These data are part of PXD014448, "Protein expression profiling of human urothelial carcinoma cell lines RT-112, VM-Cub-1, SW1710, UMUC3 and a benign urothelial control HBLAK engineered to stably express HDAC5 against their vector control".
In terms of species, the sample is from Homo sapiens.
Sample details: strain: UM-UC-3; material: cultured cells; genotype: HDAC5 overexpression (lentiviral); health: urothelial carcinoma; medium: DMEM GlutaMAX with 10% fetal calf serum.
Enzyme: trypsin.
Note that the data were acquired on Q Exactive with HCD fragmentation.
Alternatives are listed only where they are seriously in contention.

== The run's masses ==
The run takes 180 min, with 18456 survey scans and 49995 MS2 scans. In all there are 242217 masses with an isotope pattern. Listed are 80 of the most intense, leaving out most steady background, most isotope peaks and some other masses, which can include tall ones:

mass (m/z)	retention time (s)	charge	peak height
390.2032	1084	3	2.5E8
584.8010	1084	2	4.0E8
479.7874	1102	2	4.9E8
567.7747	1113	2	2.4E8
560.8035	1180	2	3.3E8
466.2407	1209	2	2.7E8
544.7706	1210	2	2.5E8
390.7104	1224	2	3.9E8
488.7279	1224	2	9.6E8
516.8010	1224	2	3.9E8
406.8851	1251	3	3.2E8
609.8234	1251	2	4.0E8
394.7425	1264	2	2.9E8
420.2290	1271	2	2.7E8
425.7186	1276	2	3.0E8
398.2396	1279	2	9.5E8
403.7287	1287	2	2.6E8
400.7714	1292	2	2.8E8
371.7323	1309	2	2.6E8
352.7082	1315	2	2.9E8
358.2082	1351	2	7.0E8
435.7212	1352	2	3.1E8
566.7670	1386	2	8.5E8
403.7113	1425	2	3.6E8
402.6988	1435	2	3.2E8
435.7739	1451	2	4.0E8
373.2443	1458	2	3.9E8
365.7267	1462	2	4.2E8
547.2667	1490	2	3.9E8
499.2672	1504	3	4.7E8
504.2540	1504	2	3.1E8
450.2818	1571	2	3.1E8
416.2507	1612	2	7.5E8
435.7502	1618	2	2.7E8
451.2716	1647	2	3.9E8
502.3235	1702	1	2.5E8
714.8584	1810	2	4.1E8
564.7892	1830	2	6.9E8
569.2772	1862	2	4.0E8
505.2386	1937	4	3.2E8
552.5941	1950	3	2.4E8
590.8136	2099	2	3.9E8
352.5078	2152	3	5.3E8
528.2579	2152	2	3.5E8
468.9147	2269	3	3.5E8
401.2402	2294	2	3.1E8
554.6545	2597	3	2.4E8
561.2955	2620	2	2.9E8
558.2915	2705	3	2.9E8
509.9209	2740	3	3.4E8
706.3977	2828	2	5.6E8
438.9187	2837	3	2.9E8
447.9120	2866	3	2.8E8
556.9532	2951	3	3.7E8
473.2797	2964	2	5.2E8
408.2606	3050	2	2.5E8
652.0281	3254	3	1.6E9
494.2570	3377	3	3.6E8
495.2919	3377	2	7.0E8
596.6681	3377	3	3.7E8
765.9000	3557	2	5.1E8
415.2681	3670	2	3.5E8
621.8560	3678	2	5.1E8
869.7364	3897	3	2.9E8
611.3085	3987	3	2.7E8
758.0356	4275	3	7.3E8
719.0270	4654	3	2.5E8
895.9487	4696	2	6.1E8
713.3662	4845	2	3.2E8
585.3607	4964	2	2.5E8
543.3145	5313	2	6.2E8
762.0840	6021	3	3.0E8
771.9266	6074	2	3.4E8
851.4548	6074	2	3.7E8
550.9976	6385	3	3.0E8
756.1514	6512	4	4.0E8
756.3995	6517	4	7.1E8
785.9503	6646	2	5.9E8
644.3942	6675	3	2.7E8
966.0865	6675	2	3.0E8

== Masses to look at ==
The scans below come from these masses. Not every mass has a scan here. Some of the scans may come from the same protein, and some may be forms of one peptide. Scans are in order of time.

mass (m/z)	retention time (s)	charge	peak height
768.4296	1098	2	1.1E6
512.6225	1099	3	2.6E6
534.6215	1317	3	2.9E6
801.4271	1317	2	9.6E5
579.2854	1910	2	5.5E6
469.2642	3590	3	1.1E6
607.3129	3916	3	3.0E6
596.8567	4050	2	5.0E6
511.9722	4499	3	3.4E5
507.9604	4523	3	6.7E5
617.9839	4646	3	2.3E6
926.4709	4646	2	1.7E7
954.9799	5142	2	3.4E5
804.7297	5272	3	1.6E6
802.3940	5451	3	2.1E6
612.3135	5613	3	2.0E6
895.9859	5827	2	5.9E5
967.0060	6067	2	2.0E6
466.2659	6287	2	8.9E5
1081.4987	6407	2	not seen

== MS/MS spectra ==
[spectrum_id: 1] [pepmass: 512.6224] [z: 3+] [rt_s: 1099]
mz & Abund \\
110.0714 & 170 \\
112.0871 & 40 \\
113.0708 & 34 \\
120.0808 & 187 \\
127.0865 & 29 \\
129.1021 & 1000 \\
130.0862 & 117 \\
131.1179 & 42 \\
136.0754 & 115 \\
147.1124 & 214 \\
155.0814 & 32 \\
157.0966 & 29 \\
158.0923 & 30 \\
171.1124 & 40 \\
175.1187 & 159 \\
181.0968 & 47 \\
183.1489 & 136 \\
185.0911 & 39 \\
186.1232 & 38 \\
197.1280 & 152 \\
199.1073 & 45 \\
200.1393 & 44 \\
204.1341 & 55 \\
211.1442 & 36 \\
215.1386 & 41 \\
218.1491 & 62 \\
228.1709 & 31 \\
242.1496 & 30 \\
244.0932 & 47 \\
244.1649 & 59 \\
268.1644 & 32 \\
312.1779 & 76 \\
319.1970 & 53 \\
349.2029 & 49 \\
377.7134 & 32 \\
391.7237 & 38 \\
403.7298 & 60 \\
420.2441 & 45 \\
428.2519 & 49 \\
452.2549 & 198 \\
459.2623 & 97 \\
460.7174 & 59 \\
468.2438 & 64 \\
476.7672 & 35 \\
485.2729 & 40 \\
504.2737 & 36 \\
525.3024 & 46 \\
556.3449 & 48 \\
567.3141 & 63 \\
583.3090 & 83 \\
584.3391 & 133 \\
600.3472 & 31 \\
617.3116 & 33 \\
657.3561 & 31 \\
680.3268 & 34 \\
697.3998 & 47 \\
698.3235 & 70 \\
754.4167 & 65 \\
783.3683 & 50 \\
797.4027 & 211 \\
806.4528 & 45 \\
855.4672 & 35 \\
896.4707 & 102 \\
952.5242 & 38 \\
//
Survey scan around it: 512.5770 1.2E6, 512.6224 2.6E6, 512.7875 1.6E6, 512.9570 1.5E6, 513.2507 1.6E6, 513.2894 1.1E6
Annotated peaks: y1 at 147.1124, y2 at 244.1649, y5 at 600.3472, y6 at 697.3998, y6++ at 349.2029, y7 at 754.4167, y7++ at 377.7134, y8 at 855.4672, y9 at 952.5242, y9++ at 476.7672, b4 at 485.2729, b5 at 584.3391, b7++ at 391.7237, y1-H2O at 129.1021, y1-NH3 at 130.0862, b4-NH3 at 468.2438, b5-NH3 at 567.3141, a5 at 556.3449
Best hit: KIENVPTGPNNKPK, high

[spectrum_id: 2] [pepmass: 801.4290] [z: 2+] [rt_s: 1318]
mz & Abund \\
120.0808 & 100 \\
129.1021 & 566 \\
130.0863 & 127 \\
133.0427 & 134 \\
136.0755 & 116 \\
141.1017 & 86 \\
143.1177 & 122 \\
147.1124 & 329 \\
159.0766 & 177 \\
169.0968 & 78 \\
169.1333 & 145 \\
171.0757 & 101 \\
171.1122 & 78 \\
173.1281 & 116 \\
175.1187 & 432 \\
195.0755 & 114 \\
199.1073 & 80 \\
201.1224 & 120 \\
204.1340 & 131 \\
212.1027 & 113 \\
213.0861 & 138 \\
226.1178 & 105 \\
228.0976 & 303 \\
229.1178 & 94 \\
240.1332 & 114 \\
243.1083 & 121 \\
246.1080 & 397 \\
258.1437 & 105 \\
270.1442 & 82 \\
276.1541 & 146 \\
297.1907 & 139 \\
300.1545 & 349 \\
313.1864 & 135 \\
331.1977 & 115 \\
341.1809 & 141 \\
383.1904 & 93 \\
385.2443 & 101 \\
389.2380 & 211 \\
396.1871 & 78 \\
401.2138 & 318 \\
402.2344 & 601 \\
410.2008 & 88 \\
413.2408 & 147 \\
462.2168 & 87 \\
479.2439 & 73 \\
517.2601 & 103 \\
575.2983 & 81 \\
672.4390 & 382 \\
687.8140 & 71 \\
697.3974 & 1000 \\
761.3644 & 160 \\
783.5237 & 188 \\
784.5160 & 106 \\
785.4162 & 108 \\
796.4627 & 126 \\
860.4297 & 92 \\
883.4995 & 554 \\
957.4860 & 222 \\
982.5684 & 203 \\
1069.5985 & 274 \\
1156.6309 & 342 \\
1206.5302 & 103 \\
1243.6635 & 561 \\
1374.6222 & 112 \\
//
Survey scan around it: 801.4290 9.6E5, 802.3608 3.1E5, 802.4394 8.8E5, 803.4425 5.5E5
Annotated peaks: y1 at 175.1187, y3 at 401.2138, y6 at 697.3974, y7 at 796.4627, y8 at 883.4995, y9 at 982.5684, y10 at 1069.5985, y11 at 1156.6309, y12 at 1243.6635, b2 at 159.0766, b3 at 246.1080, b3-H2O at 228.0976, b4-H2O at 341.1809, int. GSI-H2O at 240.1332, int. GSI at 258.1437, int. PAK at 297.1907
Best hit: TGSISSSVSVPAKPER, high

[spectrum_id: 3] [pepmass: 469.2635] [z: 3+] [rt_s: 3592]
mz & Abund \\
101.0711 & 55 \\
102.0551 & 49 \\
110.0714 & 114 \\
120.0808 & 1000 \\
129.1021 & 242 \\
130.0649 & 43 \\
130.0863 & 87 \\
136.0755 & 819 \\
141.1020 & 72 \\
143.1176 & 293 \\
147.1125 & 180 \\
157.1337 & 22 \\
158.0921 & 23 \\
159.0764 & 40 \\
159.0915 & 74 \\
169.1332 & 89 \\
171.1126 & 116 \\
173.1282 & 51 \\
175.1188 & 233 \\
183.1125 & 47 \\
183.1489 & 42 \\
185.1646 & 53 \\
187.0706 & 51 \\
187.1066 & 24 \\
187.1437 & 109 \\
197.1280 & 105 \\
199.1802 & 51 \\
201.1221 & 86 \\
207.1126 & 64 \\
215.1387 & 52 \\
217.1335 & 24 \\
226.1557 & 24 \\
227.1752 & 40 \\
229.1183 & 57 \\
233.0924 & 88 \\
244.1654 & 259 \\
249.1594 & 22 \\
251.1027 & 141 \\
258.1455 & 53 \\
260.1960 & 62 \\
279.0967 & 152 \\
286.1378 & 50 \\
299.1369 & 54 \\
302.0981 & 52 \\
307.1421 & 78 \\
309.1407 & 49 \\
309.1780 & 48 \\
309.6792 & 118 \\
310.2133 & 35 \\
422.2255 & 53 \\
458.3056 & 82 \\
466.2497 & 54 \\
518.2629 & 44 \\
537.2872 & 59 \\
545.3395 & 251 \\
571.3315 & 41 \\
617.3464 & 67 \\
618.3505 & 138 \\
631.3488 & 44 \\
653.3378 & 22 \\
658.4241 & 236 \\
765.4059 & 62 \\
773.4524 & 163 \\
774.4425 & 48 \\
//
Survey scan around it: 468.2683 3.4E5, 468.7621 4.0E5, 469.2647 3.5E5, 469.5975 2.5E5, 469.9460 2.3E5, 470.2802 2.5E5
Annotated peaks: y1 at 147.1125, y2 at 244.1654, b4 at 518.2629, b5 at 631.3488, y1-H2O at 129.1021, y1-NH3 at 130.0863, y2-H2O at 226.1557, int. ADV at 286.1378, immonium E at 102.0551, immonium F at 120.0808
Best hit: M(ox)KIELFADVVPK, low

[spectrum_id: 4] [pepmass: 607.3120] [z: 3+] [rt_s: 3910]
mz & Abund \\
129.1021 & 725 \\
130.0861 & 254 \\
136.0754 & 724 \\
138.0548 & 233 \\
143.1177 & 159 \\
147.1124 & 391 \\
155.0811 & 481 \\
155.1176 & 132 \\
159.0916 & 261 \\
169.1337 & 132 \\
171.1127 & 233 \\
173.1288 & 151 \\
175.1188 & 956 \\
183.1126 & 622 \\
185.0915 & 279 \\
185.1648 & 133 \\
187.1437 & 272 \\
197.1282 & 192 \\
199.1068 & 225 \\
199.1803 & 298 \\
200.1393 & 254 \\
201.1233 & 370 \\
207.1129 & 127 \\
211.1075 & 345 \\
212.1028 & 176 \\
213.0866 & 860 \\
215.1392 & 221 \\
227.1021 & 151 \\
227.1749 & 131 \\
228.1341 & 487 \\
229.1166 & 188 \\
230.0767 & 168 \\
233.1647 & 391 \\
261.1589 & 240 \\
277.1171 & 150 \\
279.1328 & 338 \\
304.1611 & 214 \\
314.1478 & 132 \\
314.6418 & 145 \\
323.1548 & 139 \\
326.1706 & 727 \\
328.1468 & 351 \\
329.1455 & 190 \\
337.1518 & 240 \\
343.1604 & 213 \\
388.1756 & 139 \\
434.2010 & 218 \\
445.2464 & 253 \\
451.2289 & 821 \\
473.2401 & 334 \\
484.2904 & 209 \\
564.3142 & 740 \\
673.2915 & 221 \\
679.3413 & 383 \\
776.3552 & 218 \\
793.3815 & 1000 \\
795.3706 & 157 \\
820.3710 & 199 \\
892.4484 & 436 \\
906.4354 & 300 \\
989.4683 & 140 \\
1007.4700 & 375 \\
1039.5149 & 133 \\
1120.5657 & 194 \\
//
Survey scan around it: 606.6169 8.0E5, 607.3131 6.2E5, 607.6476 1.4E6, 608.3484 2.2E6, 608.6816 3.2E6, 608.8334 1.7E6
Annotated peaks: y1 at 147.1124, y4 at 484.2904, y8 at 906.4354, y9 at 1007.4700, y10 at 1120.5657, b2 at 228.1341, y1-H2O at 129.1021, y1-NH3 at 130.0861, y9-H2O at 989.4683, b2-NH3 at 211.1075, a2 at 200.1393, immonium Y at 136.0754
Best hit: LNPDLFITGSYDHTVK, fairly high

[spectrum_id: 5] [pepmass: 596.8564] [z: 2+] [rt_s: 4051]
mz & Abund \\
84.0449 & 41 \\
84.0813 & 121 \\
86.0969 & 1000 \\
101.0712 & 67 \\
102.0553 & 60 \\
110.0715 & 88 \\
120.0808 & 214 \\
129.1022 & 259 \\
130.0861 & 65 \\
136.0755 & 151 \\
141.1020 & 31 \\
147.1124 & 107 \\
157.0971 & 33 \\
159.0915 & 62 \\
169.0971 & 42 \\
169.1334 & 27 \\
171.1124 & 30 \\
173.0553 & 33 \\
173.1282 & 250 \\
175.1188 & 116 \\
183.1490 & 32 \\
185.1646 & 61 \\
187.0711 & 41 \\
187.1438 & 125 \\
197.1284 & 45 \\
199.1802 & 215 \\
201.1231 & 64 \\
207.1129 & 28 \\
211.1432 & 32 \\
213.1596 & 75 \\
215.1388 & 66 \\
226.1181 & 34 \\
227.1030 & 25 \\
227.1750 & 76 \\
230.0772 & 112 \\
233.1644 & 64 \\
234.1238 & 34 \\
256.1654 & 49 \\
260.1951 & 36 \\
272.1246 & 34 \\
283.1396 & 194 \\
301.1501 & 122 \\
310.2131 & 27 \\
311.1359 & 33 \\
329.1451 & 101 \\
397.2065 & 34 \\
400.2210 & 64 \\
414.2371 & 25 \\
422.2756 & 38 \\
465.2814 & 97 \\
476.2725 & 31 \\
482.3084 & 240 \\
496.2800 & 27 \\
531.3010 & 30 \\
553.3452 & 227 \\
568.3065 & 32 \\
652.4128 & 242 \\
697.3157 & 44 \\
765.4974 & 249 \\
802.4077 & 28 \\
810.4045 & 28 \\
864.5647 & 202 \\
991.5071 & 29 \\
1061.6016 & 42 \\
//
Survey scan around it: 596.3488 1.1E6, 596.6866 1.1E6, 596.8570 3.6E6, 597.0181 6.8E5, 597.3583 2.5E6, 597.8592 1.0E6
Annotated peaks: y1 at 175.1188, y4 at 482.3084, y5 at 553.3452, y6 at 652.4128, y7 at 765.4974, y8 at 864.5647, b2 at 173.0553, b3 at 230.0772, b4 at 329.1451, y4-NH3 at 465.2814, b4-H2O at 311.1359, a4 at 301.1501, int. GV-CO at 129.1022, int. AP-CO at 141.1020, int. GV at 157.0971, int. AP at 169.0971, int. VA at 171.1124, int. PL-CO at 183.1490, int. VL-CO at 185.1646, int. PL at 211.1432, int. VL at 213.1596, int. GVV at 256.1654, int. DGV at 272.1246, immonium L/I at 86.0969
Best hit: GDGVVLVAPPLR, high

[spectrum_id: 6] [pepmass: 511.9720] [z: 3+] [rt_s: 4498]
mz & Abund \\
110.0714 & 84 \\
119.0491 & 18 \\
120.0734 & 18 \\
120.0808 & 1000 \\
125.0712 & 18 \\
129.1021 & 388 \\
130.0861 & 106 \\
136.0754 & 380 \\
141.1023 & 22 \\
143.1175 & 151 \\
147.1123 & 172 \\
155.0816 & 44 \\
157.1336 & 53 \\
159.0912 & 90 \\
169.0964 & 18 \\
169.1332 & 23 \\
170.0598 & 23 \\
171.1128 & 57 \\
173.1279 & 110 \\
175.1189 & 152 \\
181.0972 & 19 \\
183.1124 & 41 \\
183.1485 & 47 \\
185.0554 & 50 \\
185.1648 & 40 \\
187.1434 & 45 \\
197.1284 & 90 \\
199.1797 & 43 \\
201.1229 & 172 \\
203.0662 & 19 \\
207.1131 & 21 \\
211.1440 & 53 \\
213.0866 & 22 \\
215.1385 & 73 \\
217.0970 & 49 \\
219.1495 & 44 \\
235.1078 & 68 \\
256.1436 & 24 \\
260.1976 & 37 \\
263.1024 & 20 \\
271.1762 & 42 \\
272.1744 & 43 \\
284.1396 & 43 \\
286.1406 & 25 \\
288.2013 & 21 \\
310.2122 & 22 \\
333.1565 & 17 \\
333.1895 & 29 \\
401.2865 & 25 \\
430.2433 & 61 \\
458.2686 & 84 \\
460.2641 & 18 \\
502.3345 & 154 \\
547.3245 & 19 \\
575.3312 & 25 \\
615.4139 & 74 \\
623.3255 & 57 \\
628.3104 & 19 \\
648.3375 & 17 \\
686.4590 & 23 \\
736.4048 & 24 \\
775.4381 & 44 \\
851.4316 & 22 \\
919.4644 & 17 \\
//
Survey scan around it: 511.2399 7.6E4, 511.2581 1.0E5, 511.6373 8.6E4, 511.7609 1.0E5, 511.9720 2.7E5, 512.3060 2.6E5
Annotated peaks: y1 at 175.1189, y2 at 288.2013, y3 at 401.2865, y4 at 502.3345, y5 at 615.4139, y6 at 686.4590, b2 at 201.1229, b5 at 547.3245, y2-NH3 at 271.1762, b2-H2O at 183.1124, a2 at 173.1279, immonium F at 120.0808
Best hit: SLKFATEAAITILR, high

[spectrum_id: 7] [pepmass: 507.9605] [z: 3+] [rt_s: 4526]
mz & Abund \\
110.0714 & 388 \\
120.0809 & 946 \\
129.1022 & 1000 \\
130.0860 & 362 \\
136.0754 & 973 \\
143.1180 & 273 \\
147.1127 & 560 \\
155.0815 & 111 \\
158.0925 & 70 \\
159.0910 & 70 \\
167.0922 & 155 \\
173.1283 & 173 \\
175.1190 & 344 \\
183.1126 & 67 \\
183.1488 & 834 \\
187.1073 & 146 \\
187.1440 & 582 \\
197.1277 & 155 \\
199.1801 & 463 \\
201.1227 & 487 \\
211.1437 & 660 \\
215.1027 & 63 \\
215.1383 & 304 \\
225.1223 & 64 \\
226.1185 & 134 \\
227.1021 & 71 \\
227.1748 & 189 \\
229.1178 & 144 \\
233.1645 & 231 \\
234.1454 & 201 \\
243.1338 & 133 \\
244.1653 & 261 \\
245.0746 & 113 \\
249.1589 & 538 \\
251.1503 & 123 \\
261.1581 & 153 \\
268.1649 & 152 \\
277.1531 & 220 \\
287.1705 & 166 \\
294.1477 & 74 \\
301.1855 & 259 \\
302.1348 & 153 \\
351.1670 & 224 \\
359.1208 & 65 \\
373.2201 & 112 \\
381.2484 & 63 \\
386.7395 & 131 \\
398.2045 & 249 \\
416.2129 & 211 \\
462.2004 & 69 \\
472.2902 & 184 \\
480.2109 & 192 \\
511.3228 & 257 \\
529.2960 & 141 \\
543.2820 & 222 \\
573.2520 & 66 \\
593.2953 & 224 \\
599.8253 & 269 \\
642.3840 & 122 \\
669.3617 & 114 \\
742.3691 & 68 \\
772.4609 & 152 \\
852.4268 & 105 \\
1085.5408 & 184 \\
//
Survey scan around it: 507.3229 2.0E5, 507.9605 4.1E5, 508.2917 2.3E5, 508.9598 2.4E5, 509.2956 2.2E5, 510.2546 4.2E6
Annotated peaks: y1 at 147.1127, y2 at 234.1454, y5 at 669.3617, y9 at 1085.5408, y9++ at 543.2820, y10++ at 599.8253, b2 at 211.1437, y1-H2O at 129.1022, y1-NH3 at 130.0860, a2 at 183.1488, immonium H at 110.0714
Best hit: IPLLSDLTH(cam)QISK, medium

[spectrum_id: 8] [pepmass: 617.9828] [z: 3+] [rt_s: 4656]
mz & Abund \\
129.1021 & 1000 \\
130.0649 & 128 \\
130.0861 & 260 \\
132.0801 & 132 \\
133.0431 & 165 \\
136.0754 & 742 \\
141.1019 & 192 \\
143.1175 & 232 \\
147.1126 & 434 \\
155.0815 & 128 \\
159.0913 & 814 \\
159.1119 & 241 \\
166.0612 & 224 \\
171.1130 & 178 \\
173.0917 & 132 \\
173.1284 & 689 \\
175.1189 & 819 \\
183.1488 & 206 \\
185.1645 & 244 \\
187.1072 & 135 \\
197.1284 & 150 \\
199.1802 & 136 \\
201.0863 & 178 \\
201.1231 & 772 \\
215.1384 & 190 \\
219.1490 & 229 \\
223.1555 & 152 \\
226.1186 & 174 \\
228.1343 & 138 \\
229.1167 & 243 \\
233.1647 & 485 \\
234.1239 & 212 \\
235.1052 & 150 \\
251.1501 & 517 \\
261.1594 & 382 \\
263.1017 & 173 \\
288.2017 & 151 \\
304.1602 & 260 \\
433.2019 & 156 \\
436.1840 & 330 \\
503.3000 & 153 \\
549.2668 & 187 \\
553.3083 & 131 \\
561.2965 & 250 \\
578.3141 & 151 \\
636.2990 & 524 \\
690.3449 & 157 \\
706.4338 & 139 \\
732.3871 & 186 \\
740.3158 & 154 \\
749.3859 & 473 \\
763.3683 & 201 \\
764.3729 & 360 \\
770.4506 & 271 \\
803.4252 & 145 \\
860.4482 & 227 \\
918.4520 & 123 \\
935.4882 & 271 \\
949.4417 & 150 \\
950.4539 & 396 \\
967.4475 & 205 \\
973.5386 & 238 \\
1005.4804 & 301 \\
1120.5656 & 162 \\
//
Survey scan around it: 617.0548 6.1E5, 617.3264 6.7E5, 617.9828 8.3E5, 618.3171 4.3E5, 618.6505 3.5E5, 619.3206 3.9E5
Annotated peaks: y1 at 147.1126, y3 at 436.1840, y4 at 549.2668, y5 at 636.2990, y6 at 749.3859, y8 at 935.4882, b2 at 201.1231, y1-H2O at 129.1021, y1-NH3 at 130.0861, y8-NH3 at 918.4520, a2 at 173.1284, immonium C(cam) at 133.0431
Best hit: SLVEASSSGVSVLSLC(cam)EK, fairly high

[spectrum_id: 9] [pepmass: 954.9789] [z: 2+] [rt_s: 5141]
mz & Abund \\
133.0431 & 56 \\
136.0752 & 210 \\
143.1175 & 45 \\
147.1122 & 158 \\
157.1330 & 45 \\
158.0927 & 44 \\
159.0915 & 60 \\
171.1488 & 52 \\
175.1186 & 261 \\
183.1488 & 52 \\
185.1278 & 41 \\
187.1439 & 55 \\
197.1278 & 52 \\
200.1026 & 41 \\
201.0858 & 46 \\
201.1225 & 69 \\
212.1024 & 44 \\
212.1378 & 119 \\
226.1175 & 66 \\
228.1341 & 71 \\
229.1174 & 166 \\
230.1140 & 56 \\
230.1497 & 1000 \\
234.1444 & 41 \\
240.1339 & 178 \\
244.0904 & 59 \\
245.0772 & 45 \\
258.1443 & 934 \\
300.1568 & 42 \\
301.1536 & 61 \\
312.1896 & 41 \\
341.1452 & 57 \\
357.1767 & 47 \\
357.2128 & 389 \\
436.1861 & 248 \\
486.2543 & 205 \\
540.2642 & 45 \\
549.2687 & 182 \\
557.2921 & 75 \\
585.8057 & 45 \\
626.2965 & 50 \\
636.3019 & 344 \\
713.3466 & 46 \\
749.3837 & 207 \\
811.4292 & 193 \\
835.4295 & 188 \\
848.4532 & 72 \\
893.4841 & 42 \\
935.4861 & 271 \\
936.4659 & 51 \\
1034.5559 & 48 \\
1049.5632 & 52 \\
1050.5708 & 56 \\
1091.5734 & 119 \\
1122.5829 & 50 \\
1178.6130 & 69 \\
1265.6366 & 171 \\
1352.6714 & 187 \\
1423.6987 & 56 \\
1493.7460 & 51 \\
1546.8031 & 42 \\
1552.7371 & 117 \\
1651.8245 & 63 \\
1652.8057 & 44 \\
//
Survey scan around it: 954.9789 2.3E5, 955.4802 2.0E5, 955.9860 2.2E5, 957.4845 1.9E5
Relative to scan 8, this peptide measures about 57.02 Da heavier. The peaks in common include scan 8's y1, y3, y4, y5, y6 and y8. Shifted by that mass: scan 8's b2 to 258.1443.
Annotated peaks: y1 at 147.1122, y3 at 436.1861, y4 at 549.2687, y5 at 636.3019, y6 at 749.3837, y7 at 848.4532, y8 at 935.4861, y9 at 1034.5559, y10 at 1091.5734, y11 at 1178.6130, y12 at 1265.6366, y13 at 1352.6714, y14 at 1423.6987, y15 at 1552.7371, y16 at 1651.8245, b2 at 258.1443, b3 at 357.2128, b4 at 486.2543, b5 at 557.2921, b2-H2O at 240.1339, b7-H2O at 713.3466, a2 at 230.1497, int. EA at 201.0858, int. LS at 201.1225, int. VE at 229.1174, int. VEA at 300.1568, immonium C(cam) at 133.0431
Best hit: (cam)-SLVEASSSGVSVLSLC(cam)EK, medium

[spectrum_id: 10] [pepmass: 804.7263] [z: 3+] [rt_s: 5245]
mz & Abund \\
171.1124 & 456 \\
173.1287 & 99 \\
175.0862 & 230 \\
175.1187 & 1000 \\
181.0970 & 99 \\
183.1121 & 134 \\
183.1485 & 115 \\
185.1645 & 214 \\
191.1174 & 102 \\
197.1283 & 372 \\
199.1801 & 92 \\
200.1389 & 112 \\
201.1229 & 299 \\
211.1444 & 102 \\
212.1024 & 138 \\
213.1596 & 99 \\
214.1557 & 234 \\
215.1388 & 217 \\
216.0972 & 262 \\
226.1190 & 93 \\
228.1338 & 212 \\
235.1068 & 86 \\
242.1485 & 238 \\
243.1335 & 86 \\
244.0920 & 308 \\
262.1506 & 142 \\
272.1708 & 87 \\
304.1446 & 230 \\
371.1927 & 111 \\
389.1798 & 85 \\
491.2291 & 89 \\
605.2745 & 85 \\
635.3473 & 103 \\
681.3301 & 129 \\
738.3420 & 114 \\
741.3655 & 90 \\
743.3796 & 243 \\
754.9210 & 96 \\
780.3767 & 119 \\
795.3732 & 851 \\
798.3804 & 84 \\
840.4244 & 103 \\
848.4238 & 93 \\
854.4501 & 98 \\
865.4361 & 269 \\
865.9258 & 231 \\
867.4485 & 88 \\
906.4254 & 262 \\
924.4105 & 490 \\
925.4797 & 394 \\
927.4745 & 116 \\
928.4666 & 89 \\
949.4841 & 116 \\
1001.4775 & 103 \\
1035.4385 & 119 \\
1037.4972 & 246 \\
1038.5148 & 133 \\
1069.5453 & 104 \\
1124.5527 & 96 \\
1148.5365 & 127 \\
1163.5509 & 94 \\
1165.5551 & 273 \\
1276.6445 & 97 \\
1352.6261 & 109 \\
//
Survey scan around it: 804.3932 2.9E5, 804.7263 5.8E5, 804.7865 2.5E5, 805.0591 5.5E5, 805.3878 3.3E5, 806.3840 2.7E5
Annotated peaks: y1 at 175.1187, y7 at 681.3301, y8 at 738.3420, y9 at 795.3732, y10 at 924.4105, y11 at 1037.4972, y12 at 1165.5551, b9 at 1035.4385, b10 at 1148.5365, y6-NH3++ at 304.1446, y9-H2O++ at 389.1798, y17-H2O++ at 865.4361, y17-NH3++ at 865.9258, a2 at 191.1174, int. EGG at 244.0920, int. QEL at 371.1927
Best hit: AFC(cam)TGQELQLVQLEGGGGAGTYR, fairly high

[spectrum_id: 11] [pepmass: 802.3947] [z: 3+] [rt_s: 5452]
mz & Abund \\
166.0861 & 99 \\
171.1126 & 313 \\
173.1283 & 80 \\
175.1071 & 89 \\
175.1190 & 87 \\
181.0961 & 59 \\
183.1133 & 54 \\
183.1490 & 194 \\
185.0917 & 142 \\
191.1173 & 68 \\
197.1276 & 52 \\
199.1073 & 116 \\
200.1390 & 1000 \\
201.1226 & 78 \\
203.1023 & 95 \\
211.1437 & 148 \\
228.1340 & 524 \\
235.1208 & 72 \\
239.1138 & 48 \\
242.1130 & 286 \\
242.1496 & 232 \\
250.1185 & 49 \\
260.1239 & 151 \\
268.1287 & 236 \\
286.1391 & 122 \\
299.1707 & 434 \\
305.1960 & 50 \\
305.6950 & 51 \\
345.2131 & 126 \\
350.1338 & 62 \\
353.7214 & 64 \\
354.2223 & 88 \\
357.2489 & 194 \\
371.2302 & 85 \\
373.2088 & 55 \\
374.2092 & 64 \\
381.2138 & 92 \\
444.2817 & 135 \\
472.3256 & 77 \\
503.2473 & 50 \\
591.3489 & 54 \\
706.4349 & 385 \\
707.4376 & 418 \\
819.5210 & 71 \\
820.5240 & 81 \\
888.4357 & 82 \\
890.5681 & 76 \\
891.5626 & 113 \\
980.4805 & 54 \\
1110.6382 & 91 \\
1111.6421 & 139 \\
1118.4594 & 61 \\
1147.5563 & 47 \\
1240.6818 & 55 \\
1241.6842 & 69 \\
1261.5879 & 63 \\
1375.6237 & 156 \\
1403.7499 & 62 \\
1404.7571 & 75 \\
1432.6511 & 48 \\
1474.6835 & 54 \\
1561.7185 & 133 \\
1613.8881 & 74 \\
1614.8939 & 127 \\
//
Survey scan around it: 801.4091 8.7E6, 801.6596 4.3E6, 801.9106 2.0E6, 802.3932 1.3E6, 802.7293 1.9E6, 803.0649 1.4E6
Annotated peaks: no ion series assigned
Best hit: unidentified

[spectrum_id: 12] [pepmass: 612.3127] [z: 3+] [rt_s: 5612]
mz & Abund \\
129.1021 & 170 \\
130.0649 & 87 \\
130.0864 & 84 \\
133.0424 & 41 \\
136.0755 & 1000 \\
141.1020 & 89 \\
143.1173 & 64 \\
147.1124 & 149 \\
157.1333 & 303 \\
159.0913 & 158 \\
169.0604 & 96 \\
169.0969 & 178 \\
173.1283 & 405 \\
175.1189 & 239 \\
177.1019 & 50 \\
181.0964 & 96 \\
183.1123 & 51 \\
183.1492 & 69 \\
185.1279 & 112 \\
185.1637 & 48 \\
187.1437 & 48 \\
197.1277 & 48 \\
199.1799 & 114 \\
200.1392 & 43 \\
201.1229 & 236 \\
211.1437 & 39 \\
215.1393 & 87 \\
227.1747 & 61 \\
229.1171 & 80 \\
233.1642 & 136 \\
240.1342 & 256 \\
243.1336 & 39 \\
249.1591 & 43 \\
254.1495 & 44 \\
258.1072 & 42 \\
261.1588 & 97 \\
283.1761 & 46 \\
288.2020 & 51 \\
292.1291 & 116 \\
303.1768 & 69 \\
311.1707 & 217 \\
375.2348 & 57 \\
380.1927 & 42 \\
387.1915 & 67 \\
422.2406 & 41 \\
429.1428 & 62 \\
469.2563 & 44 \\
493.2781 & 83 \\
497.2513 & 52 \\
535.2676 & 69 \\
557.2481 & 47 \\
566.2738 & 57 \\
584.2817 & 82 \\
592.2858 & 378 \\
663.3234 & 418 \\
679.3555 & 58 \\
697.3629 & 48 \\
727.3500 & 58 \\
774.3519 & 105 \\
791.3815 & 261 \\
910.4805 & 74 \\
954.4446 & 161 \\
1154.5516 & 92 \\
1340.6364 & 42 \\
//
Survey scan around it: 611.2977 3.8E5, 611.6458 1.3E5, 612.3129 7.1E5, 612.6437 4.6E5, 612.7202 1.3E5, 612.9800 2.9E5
Annotated peaks: y1 at 175.1189, y2 at 288.2020, y3 at 375.2348, y4 at 535.2676, y5 at 592.2858, y6 at 663.3234, y7 at 791.3815, y8 at 954.4446, y10 at 1154.5516, y11 at 1340.6364, b2 at 185.1279, y7-NH3 at 774.3519, y7-H2O++ at 387.1915, a2 at 157.1333, int. PA-CO at 141.1020, int. PA at 169.0969, int. SL-CO at 173.1283, int. SL-H2O at 183.1123, int. LP-CO at 183.1492, int. SL at 201.1229, int. LP at 211.1437, int. PAA at 240.1342, int. YQ at 292.1291, int. PAAA at 311.1707, int. PAAAW at 497.2513, int. PAAAWS at 584.2817, immonium C(cam) at 133.0424, immonium Y at 136.0755, immonium W at 159.0913
Best hit: ALPAAAWSLYQAGC(cam)SLR, high

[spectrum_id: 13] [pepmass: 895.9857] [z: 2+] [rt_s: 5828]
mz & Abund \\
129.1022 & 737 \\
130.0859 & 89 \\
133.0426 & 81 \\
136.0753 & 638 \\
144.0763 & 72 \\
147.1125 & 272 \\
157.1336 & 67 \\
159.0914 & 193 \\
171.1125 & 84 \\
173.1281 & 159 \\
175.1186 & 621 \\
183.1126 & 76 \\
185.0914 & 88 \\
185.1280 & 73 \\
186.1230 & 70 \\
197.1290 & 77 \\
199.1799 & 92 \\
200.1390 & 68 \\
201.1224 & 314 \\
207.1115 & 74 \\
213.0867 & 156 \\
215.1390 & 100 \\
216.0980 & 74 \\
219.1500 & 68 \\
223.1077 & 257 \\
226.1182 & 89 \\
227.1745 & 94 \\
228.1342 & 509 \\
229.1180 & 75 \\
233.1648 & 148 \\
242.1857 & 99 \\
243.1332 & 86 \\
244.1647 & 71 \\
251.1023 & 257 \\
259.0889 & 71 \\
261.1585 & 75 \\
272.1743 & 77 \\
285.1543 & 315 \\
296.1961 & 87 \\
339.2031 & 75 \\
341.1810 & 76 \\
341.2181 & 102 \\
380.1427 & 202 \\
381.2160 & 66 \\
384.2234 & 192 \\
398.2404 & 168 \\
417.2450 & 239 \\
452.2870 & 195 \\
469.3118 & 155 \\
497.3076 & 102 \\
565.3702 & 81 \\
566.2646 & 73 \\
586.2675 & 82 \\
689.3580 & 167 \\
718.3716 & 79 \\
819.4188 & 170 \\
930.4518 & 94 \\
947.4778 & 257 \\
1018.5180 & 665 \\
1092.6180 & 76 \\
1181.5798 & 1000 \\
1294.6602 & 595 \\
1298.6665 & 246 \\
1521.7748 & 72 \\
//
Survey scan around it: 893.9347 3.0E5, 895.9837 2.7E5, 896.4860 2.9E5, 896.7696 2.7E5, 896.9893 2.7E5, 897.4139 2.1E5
Annotated peaks: y1 at 175.1186, y3 at 417.2450, y6 at 718.3716, y7 at 819.4188, y8 at 947.4778, y9 at 1018.5180, y10 at 1181.5798, y11 at 1294.6602, y13 at 1521.7748, b4 at 384.2234, b5 at 497.3076, y8-NH3 at 930.4518, a2 at 129.1022, a3 at 242.1857, a5 at 469.3118, int. GL at 171.1125, int. TV-CO at 173.1281, int. TV-H2O at 183.1126, int. LL-CO at 199.1799, int. LN-CO at 200.1390, int. TV at 201.1224, int. IE-CO at 215.1390, int. LL at 227.1745, int. LN at 228.1342, int. DI at 229.1180, int. IE at 243.1332, int. GLN at 285.1543, int. LNL at 341.2181, int. GLNL at 398.2404, immonium Y at 136.0753
Best hit: VGLNLLYAQTVSDIER, high

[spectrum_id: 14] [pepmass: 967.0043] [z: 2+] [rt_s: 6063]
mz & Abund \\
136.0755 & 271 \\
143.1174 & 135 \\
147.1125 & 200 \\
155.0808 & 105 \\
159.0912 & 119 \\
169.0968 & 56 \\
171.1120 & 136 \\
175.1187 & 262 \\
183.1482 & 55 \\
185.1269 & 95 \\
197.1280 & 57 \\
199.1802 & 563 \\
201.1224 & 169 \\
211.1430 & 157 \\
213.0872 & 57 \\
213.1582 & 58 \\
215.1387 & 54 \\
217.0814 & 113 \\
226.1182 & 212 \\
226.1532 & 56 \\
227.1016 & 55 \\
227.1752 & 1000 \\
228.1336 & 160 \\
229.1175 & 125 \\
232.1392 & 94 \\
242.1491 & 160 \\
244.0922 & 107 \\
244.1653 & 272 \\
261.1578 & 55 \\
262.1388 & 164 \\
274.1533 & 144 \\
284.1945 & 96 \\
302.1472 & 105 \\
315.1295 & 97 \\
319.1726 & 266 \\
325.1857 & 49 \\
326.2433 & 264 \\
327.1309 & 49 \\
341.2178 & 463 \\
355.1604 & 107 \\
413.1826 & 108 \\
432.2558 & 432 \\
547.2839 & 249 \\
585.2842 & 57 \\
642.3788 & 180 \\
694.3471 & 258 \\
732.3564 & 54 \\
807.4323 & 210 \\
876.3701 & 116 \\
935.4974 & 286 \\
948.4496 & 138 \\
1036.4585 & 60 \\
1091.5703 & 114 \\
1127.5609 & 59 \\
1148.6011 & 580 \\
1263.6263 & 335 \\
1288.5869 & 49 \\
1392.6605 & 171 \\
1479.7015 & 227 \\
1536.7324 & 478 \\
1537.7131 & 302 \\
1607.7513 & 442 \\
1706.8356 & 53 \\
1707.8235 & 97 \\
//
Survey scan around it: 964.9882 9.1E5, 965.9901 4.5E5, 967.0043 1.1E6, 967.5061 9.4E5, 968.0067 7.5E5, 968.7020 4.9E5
Annotated peaks: y1 at 175.1187, y2 at 232.1392, y3 at 319.1726, y4 at 432.2558, y5 at 547.2839, y6 at 694.3471, y7 at 807.4323, y8 at 935.4974, y10 at 1091.5703, y11 at 1148.6011, y12 at 1263.6263, y13 at 1392.6605, y14 at 1479.7015, y15 at 1536.7324, y16 at 1607.7513, y17 at 1706.8356, b2 at 227.1752, b3 at 326.2433, y3-NH3 at 302.1472, a2 at 199.1802, int. VA-CO at 143.1174, int. VA at 171.1120, int. IS at 201.1224, int. LV at 213.1582, int. SE at 217.0814, int. VQ at 228.1336, int. DI at 229.1175, int. QL at 242.1491, int. LF at 261.1578, int. LVA at 284.1945, int. VQL at 341.2178
Best hit: LLVAGSEDGGVQLFDISGR, high

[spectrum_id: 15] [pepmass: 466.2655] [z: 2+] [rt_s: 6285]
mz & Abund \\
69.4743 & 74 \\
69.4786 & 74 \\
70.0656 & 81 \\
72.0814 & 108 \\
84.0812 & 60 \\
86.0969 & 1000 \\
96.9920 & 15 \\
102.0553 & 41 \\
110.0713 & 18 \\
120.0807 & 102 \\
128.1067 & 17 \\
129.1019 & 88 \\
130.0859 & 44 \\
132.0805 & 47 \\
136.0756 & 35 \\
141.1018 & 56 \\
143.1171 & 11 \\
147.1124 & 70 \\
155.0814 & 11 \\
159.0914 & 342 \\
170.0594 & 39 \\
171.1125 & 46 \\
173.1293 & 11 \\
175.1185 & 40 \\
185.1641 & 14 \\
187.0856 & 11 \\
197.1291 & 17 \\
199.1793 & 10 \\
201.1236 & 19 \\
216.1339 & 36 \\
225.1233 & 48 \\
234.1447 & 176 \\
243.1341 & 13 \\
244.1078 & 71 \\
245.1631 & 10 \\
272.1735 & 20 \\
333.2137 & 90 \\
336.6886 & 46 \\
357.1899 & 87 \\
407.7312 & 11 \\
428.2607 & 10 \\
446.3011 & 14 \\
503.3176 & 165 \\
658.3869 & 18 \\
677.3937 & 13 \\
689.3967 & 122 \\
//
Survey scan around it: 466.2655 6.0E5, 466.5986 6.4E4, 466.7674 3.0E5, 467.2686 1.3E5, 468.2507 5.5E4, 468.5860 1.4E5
Annotated peaks: y1 at 147.1124, y2 at 234.1447, y3 at 333.2137, y4 at 446.3011, y5 at 503.3176, y6 at 689.3967, b2 at 243.1341, y1-H2O at 129.1019, y1-NH3 at 130.0859, y2-H2O at 216.1339, y6-NH3++ at 336.6886, b2-H2O at 225.1233, a1 at 102.0553, int. GL-CO at 143.1171, int. GL at 171.1125, int. WG at 244.1078, int. LWG at 357.1899, immonium V at 72.0814, immonium K-NH3 at 84.0812, immonium L/I at 86.0969, immonium W at 159.0914
Best hit: (ac)-SLWGLVSK, high

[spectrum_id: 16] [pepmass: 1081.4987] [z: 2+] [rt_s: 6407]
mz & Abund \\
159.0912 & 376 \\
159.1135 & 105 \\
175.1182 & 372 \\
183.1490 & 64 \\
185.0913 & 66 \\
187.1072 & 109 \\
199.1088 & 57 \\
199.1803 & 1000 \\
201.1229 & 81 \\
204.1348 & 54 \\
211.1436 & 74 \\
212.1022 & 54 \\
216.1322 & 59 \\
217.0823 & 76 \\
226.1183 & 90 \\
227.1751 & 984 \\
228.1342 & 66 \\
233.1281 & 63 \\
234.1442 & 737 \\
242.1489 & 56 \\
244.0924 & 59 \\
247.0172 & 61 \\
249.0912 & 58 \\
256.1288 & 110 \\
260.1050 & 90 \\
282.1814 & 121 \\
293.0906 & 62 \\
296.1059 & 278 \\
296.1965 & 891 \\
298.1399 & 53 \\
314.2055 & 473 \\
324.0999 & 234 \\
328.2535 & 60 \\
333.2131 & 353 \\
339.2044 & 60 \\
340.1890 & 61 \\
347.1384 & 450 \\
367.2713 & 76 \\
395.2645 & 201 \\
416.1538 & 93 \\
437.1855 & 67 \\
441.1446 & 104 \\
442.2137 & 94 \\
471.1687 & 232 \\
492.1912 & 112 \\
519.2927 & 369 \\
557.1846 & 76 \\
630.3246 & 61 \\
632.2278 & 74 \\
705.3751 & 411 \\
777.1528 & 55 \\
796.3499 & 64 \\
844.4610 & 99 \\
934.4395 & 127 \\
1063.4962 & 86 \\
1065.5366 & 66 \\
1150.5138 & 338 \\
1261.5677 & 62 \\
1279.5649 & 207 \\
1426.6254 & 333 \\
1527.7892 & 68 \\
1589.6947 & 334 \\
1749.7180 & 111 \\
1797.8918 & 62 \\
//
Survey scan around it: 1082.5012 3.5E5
Annotated peaks: y2 at 234.1442, y3 at 333.2131, y4 at 519.2927, y5 at 705.3751, y7 at 934.4395, y9 at 1150.5138, y10 at 1279.5649, y11 at 1426.6254, y12 at 1589.6947, y13 at 1749.7180, b2 at 227.1751, b3 at 314.2055, y2-H2O at 216.1322, b3-H2O at 296.1965, b4-H2O at 395.2645, a2 at 199.1803, int. SV-CO at 159.1135, int. SV at 187.1072, int. IS at 201.1229, int. ES at 217.0823, int. EN at 244.0924, int. VC(cam) at 260.1050, int. C(cam)Y-CO at 296.1059, int. C(cam)Y at 324.0999, int. SVC(cam) at 347.1384, int. NDW at 416.1538, int. C(cam)YF at 471.1687, immonium W at 159.0912
Best hit: LISVC(cam)YFESENDWWVSK, high

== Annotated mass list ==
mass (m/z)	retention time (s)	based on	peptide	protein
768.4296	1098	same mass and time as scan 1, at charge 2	KIENVPTGPNNKPK	PPIH
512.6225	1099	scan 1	KIENVPTGPNNKPK	PPIH
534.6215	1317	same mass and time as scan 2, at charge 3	TGSISSSVSVPAKPER	ZC3H14
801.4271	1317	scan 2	TGSISSSVSVPAKPER	ZC3H14
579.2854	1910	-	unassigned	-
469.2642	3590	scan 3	M(ox)KIELFADVVPK (uncertain)	PPIH, if the peptide is right
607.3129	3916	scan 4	LNPDLFITGSYDHTVK	UTP15
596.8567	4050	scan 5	GDGVVLVAPPLR	LSM3
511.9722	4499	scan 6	SLKFATEAAITILR	TCP1
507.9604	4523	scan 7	IPLLSDLTH(cam)QISK (uncertain)	PRDX4, if the peptide is right
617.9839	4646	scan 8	SLVEASSSGVSVLSLC(cam)EK	PA2G4
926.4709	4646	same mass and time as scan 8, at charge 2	SLVEASSSGVSVLSLC(cam)EK	PA2G4
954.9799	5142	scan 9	(cam)-SLVEASSSGVSVLSLC(cam)EK (uncertain)	PA2G4, if the peptide is right
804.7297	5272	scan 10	AFC(cam)TGQELQLVQLEGGGGAGTYR	EHBP1L1
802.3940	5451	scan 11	unassigned	-
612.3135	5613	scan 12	ALPAAAWSLYQAGC(cam)SLR	RIOX1
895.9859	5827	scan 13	VGLNLLYAQTVSDIER	SNX17
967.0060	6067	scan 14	LLVAGSEDGGVQLFDISGR	UTP15
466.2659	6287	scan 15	(ac)-SLWGLVSK	STAT6
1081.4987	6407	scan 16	LISVC(cam)YFESENDWWVSK	ARPC1A

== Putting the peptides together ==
- Scans 4 and 14: 2 peptides of U3 small nucleolar RNA-associated protein 15 homolog (UTP15, Q8TED0). These scans cover residues 94-112 and 175-190 of its 518 residues.